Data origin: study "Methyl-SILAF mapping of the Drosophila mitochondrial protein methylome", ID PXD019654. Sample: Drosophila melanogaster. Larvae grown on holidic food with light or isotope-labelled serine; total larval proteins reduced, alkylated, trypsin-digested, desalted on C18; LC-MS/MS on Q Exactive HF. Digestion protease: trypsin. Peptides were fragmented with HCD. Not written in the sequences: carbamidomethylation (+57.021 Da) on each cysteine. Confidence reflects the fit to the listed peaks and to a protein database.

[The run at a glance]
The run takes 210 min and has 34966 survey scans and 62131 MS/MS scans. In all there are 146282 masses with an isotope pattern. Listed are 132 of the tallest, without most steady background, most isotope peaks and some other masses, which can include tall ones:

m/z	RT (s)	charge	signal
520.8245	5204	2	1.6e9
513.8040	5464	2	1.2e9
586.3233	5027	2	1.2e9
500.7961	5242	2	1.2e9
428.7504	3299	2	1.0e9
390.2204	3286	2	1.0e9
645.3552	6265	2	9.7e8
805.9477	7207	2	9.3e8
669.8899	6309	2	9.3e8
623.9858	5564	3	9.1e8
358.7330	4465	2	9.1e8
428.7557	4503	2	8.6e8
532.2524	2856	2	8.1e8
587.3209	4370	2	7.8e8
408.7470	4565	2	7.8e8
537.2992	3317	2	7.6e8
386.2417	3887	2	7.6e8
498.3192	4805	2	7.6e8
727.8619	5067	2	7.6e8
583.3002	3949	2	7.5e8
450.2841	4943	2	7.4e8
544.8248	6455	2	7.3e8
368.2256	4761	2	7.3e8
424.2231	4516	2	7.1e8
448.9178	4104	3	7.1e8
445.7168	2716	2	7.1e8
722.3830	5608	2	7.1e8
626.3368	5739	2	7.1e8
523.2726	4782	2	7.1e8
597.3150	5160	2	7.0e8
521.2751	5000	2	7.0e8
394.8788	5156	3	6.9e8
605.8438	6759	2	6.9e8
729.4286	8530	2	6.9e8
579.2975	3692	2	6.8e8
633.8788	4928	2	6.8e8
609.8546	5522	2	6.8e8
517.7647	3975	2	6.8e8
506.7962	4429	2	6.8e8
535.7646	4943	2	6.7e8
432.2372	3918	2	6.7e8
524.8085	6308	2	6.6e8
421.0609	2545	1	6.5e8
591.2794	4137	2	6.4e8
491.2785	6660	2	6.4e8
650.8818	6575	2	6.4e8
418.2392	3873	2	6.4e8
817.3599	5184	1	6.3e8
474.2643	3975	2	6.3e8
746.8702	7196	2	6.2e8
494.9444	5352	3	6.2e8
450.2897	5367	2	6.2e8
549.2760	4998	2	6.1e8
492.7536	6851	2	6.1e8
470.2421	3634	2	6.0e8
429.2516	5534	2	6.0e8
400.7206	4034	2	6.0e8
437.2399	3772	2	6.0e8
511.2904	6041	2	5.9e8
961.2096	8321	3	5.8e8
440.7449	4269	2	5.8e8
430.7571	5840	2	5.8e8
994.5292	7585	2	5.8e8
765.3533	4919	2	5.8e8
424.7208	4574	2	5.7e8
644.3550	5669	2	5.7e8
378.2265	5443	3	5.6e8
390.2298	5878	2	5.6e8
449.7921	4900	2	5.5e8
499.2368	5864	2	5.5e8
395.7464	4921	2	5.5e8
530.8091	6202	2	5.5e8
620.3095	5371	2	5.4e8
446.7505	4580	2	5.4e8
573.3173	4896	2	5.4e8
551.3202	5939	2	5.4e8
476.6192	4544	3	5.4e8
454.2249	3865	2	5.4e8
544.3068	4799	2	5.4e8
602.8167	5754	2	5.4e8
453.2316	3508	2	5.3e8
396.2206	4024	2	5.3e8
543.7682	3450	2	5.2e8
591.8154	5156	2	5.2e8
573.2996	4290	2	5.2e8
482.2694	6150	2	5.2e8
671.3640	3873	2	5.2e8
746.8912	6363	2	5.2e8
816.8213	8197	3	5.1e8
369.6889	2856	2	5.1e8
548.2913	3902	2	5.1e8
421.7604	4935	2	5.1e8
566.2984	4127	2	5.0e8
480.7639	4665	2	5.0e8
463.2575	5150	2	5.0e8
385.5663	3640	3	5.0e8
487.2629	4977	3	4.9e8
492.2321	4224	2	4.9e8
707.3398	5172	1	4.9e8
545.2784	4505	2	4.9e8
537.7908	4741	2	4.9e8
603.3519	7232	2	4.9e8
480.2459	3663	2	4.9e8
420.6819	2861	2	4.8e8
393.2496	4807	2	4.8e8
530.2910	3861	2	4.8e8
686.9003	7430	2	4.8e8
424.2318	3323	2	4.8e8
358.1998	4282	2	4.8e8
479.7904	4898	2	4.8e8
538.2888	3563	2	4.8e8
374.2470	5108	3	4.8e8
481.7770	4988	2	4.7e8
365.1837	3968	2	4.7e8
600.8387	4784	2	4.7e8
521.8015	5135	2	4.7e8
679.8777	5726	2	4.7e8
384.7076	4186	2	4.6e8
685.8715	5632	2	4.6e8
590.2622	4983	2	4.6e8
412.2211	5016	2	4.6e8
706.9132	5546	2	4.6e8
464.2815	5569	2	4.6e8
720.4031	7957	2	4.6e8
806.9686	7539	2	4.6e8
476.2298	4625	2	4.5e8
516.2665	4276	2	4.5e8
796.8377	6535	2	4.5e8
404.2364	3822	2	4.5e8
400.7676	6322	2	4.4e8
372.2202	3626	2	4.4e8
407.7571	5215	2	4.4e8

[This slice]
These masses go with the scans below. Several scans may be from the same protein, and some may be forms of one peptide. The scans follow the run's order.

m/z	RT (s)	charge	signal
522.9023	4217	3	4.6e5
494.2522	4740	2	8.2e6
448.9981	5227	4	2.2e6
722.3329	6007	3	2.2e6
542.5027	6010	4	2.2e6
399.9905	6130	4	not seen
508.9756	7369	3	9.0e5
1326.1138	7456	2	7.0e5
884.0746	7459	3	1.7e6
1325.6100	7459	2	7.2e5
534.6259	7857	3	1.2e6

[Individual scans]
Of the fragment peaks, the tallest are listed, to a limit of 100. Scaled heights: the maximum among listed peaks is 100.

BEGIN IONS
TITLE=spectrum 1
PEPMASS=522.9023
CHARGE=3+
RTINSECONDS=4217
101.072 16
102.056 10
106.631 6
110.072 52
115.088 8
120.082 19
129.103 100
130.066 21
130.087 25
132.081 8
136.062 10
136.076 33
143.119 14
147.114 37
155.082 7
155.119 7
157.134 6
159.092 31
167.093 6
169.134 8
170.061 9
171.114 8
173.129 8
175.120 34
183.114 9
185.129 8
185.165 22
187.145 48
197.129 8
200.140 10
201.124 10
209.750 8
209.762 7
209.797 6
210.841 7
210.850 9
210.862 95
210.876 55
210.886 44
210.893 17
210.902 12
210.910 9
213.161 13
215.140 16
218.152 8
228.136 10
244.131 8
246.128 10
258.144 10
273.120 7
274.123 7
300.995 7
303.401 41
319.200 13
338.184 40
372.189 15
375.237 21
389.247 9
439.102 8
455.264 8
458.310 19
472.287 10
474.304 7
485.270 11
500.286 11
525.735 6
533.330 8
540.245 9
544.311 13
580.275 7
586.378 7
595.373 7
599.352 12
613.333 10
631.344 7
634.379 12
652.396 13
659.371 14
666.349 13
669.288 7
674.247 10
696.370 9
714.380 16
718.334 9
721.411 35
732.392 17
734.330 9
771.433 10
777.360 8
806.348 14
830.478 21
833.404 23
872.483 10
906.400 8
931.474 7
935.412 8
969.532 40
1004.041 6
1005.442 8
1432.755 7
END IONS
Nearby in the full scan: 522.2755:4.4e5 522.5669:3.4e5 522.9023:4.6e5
Ions assigned: Imm-H = 110.072, y2 = 338.184, y1 = 175.120, Imm-Y = 136.076, Imm-W = 159.092, Imm-Q = 101.072, y6 = 806.348, Imm-E = 102.056, y4 = 540.245, y8 = 1005.442, y5 = 669.288
Best match: WTCIAQHESDYR with an M+1 precursor
Confidence: good
Could also be: none

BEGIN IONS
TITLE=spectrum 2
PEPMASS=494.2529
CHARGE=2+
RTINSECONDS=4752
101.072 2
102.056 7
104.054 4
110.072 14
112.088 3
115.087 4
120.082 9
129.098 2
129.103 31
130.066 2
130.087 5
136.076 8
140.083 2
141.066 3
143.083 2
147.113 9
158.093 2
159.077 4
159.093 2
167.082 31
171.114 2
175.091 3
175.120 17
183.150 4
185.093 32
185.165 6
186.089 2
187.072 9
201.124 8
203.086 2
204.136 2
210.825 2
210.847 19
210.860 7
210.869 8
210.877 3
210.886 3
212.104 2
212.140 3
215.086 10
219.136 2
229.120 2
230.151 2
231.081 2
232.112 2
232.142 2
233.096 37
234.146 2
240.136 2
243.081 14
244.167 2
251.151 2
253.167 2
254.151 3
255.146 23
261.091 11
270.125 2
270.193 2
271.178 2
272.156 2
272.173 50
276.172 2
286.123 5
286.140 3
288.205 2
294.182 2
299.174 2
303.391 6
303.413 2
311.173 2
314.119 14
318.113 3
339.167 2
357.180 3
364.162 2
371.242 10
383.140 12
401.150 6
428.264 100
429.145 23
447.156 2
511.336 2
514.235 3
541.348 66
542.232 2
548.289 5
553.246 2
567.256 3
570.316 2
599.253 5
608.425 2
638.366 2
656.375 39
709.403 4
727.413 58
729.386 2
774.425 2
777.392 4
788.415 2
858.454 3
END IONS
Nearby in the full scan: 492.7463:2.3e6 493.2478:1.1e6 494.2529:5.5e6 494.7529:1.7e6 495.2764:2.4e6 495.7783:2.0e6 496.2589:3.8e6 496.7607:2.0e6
Ions assigned: y4 = 428.264, y5 = 541.348, y7 = 727.413, y2 = 272.173, y6 = 656.375, a2 = 233.096, y2-NH3 = 255.146, b4-H2O = 429.145, y1 = 175.120, b3-H2O = 314.119, b2-H2O = 243.081, b2 = 261.091, y3 = 371.242, int AD = 187.072, int DL-CO = 201.124, a1 = 102.056, b6-H2O = 599.253, int AD-CO = 159.077, Imm-M = 104.054, y7-H2O = 709.403, Imm-R-NH3 = 112.088, int MAD = 318.113, int GVP = 254.151, int MA-CO = 175.091, int ADLG = 357.180, y8 = 858.454, int DLG = 286.140, int DL = 229.120, y6-H2O = 638.366, b4 = 447.156, y1-NH3 = 158.093, y5++ = 271.178, int MA = 203.086, int LG = 171.114, b5-H2O = 542.232
Best match: EMADLGVPR
Confidence: firm
Could also be: none

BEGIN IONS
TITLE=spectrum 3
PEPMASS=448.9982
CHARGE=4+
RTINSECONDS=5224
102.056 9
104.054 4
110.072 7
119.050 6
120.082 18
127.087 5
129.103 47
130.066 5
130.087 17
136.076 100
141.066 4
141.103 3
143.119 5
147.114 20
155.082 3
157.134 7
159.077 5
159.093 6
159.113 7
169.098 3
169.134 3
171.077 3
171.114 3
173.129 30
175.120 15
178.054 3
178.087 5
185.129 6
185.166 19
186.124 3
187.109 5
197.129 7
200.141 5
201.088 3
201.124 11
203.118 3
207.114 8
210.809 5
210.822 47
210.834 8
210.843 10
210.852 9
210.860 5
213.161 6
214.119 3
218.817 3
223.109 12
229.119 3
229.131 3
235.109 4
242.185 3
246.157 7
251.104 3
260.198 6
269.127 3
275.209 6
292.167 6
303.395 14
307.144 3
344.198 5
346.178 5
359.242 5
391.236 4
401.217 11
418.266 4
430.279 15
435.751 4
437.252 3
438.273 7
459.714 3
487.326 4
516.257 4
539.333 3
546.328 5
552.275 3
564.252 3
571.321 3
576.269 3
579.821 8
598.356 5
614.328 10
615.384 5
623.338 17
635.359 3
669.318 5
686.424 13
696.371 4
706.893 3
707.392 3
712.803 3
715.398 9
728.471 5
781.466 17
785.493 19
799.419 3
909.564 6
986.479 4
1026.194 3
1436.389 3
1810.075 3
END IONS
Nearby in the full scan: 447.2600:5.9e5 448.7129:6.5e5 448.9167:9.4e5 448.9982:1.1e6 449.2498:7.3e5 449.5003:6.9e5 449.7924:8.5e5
Ions assigned: Imm-Y = 136.076, y1-H2O = 129.103, y1 = 147.114, Imm-F = 120.082, y1-NH3 = 130.087, y6 = 781.466, a2 = 223.109, y12++ = 715.398, y3 = 438.273, y7 = 909.564, y2 = 275.209, b3-H2O = 346.178, int PFV = 344.198, y6++ = 391.236, b2 = 251.104, int PFVYK = 635.359, y12-NH3++ isotope = 707.392, y12-NH3++ = 706.893
Best match: YSLAYNTAKPFVYKK
Confidence: firm
Could also be: none

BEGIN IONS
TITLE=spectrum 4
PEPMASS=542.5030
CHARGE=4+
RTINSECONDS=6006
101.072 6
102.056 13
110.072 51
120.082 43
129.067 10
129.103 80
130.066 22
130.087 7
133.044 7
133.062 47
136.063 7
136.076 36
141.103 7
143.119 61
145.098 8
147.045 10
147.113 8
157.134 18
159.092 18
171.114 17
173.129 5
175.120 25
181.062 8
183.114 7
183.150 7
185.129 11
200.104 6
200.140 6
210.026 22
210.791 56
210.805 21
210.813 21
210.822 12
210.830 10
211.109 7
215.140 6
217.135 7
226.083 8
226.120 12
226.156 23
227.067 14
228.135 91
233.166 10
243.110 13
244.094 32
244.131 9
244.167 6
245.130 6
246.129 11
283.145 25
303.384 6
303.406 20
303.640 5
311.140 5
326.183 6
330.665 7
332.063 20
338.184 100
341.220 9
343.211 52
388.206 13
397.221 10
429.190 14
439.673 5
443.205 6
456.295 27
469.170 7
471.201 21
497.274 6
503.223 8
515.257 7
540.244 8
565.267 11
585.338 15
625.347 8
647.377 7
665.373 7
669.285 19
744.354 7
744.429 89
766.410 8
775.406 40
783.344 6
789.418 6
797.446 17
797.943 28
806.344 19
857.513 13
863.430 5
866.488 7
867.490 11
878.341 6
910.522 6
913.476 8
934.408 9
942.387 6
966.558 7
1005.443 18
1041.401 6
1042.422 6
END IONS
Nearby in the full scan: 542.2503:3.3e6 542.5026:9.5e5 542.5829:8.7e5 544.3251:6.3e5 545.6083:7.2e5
Ions assigned: y2 = 338.184, Imm-H = 110.072, Imm-Y = 136.076, b2 = 244.094, y1 = 175.120, y6 = 806.344, y5 = 669.285, Imm-W = 159.092, y8 = 1005.443, b2-NH3 = 227.067, Imm-E = 102.056, y13+++ = 565.267, y7 = 934.408, y8++ = 503.223, y4 = 540.244, b2-H2O = 226.083, int HESD = 469.170, Imm-C(cam) = 133.044, Imm-Q = 101.072, y12++ = 783.344
Best match: DQLDKWTCIAQHESDYR with an M+2 precursor
Confidence: firm
Could also be: none

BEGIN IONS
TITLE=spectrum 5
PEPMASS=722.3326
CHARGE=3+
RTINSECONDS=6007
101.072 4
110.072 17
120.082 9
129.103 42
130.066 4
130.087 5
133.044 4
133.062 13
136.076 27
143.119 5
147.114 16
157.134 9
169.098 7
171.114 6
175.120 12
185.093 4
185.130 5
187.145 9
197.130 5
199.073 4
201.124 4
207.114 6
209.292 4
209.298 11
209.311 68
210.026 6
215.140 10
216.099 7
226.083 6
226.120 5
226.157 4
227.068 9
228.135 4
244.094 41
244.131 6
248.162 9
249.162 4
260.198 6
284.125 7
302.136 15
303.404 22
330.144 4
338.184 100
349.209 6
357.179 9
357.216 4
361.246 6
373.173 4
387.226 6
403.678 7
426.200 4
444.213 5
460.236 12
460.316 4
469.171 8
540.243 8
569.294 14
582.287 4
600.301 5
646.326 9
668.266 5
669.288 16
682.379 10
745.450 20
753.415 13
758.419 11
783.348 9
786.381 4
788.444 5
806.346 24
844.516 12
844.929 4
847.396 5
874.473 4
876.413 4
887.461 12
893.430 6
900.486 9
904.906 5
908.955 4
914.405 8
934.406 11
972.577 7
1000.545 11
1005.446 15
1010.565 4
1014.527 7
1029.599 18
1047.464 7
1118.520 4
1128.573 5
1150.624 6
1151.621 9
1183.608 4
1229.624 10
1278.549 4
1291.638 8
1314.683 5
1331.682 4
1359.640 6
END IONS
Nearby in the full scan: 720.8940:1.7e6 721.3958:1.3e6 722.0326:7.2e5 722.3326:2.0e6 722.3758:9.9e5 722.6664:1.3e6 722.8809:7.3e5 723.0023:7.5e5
Ions assigned: y2 = 338.184, b2 = 244.094, Imm-Y = 136.076, y6 = 806.346, Imm-H = 110.072, y5 = 669.288, y8 = 1005.446, y1 = 175.120, y7 = 934.406, y12++ = 783.348, b3 = 357.179, b2-NH3 = 227.068, b15++ = 914.405, y4 = 540.243, int HESD = 469.171, b8 = 1047.464, y6++ = 403.678, a2 = 216.099, b2-H2O = 226.083, b11 = 1359.640, y14++ = 904.906, y13++ = 847.396, b5 = 600.301, y10 = 1278.549, b5-H2O = 582.287, Imm-Q = 101.072, Imm-C(cam) = 133.044, b6 = 786.381, y9 = 1118.520, int LDK = 357.216
Best match: DQLDKWTCIAQHESDYR
Confidence: firm
Could also be: none
Probably co-isolated: LTTNNFALGYTTK, charge 2, m/z 722.38; its peaks: y1 = 147.114, b2 = 215.140, y2 = 248.162, y3 = 349.209, y5 = 569.294, y6 = 682.379, y7 = 753.415, y8 = 900.486, y9 = 1014.527, y10 = 1128.573, y11 = 1229.624

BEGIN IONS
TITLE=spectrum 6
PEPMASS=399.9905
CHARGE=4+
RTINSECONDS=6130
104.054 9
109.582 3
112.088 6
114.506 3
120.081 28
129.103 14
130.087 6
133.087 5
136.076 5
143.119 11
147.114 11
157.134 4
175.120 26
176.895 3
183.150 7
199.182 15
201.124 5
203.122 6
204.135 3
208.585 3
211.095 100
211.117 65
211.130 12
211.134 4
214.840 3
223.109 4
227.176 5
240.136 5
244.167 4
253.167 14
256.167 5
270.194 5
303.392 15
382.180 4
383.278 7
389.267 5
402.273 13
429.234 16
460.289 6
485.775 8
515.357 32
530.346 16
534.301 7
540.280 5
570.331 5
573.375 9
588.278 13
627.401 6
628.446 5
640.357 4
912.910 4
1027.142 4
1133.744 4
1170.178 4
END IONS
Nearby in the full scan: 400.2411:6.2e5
Ions assigned: Imm-F = 120.081, y1 = 175.120, b4 = 530.346, y7++ = 429.234, a2 = 199.182, y5 = 588.278, y8++ = 485.775, y9++ = 534.301, b3 = 383.278, b5 = 627.401, Imm-R-NH3 = 112.088, b2 = 227.176
Best match: LLRFPILRPSNDR
Confidence: firm
Could also be: none

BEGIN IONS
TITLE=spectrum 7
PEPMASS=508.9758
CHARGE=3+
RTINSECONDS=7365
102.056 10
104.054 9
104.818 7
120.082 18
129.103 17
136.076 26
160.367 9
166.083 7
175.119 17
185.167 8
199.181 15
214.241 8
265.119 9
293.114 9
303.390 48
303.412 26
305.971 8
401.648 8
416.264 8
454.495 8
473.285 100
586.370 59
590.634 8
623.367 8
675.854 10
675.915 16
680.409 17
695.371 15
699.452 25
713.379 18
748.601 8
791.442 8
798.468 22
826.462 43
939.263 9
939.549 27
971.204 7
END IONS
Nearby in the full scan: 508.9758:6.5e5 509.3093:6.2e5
Ions assigned: y5 = 473.285, y6 = 586.370, b7 = 826.462, b8 = 939.549, y7 = 699.452, a7 = 798.468, b6 = 713.379, y1 = 175.119, b6-H2O = 695.371, Imm-M = 104.054, y4 = 416.264
Best match: LRPQMSILLGGLAR
Confidence: good
Could also be: none

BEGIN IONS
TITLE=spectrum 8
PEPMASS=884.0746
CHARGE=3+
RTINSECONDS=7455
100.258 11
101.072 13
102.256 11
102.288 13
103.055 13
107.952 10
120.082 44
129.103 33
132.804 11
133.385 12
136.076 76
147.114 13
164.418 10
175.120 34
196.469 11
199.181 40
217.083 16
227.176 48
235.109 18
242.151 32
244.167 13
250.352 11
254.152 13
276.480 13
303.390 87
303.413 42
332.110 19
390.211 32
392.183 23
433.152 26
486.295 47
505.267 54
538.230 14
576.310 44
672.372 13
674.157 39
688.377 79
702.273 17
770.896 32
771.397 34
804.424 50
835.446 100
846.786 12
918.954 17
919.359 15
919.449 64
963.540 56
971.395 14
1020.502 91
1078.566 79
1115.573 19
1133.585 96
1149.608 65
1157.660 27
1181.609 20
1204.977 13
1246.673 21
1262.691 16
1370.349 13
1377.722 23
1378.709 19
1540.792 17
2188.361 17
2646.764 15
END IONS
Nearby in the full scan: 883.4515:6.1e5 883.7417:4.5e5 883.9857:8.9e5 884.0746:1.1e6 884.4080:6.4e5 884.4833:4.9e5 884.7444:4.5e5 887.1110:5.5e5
Ions assigned: y10 = 1133.585, y9 = 1020.502, Imm-Y = 136.076, y8 = 919.449, y7 = 804.424, y5 = 576.310, Imm-F = 120.082, y1 = 175.120, int SCNA = 433.152, y11 = 1246.673, y10-H2O = 1115.573, int TDD = 332.110, b2 = 235.109, b8 = 971.395, y6-NH3 = 672.372
Best match: FSYNECGLSCNALLTDDITNSVR with an M+1 precursor
Confidence: good
Could also be: none

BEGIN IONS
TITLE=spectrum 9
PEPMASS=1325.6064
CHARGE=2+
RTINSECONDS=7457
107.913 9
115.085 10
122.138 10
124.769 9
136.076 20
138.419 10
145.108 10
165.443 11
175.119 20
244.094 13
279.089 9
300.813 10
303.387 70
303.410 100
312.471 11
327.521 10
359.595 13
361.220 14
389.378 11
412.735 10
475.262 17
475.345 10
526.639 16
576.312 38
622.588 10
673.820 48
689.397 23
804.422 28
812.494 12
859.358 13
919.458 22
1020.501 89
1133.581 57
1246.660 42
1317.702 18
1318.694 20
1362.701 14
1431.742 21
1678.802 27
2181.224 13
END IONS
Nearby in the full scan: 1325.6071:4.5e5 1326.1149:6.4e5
Ions assigned: y9 = 1020.501, y10 = 1133.581, y11 = 1246.660, y5 = 576.312, y7 = 804.422, y15 = 1678.802, y6 = 689.397, y8 = 919.458, y13 = 1431.742, Imm-Y = 136.076, y1 = 175.119, y12 = 1317.702, y4 = 475.262, y3 = 361.220, int NE = 244.094
Best match: FSYNECGLSCNALLTDDITNSVR with an M+1 precursor
Confidence: good
Could also be: none

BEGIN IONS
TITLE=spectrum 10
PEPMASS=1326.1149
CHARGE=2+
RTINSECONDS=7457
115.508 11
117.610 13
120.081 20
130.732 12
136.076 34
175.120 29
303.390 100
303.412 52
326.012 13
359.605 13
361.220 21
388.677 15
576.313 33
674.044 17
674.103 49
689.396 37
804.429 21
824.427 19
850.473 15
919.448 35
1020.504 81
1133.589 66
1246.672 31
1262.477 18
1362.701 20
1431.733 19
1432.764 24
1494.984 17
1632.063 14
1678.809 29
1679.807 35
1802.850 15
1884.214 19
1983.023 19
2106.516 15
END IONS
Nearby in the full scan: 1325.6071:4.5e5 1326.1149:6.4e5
Ions assigned: y9 = 1020.504, y10 = 1133.589, y6 = 689.396, y15 isotope = 1679.807, y8 = 919.448, Imm-Y = 136.076, y5 = 576.313, y11 = 1246.672, y1 = 175.120, y15 = 1678.809, y7 = 804.429, y3 = 361.220, Imm-F = 120.081, y13 = 1431.733
Best match: FSYNECGLSCNALLTDDITNSVR with an M+2 precursor
Confidence: firm
Could also be: none

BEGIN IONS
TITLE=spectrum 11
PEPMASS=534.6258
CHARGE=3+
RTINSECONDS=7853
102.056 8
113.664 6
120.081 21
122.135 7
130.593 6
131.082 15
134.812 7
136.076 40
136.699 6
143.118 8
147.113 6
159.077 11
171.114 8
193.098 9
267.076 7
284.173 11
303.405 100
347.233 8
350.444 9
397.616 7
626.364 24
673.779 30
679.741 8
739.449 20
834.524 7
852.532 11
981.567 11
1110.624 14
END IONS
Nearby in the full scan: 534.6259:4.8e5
Ions assigned: Imm-Y = 136.076, y5 = 626.364, y6 = 739.449, a2 = 131.082, y9 = 1110.624, y2 = 284.173, b2 = 159.077, y8 = 981.567, y7 = 852.532, int GI-CO = 143.118, Imm-E = 102.056, int GI = 171.114, y7-H2O = 834.524, y1 = 147.113
Best match: TGYGIEELITQLHK
Confidence: firm
Could also be: none

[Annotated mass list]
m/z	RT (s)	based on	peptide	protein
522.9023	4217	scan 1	WTCIAQHESDYR with an M+1 precursor	LysS
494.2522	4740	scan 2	EMADLGVPR	LysS
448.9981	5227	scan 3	YSLAYNTAKPFVYKK	RE23670p (Q8SZ15)
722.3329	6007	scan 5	DQLDKWTCIAQHESDYR	LysS
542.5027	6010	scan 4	DQLDKWTCIAQHESDYR with an M+2 precursor	LysS
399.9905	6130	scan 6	LLRFPILRPSNDR	RE23670p (Q8SZ15)
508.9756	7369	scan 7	LRPQMSILLGGLAR	RE23670p (Q8SZ15)
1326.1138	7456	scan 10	FSYNECGLSCNALLTDDITNSVR with an M+2 precursor	LysS
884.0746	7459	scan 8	FSYNECGLSCNALLTDDITNSVR with an M+1 precursor	LysS
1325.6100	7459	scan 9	FSYNECGLSCNALLTDDITNSVR with an M+1 precursor	LysS
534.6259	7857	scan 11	TGYGIEELITQLHK	RE23670p (Q8SZ15)

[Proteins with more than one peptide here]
- Scans 1, 2, 4, 5, 8, 9 and 10: 4 peptides of Lysozyme S (LysS, P37160). These scans cover residues 30-55 and 87-109 of its 140 residues.
- Scans 3, 6, 7 and 11: 4 peptides of RE23670p (Dmel\CG10914, Q8SZ15). These scans cover residues 258-271, 325-337, 454-467 and 610-624 of its 624 residues.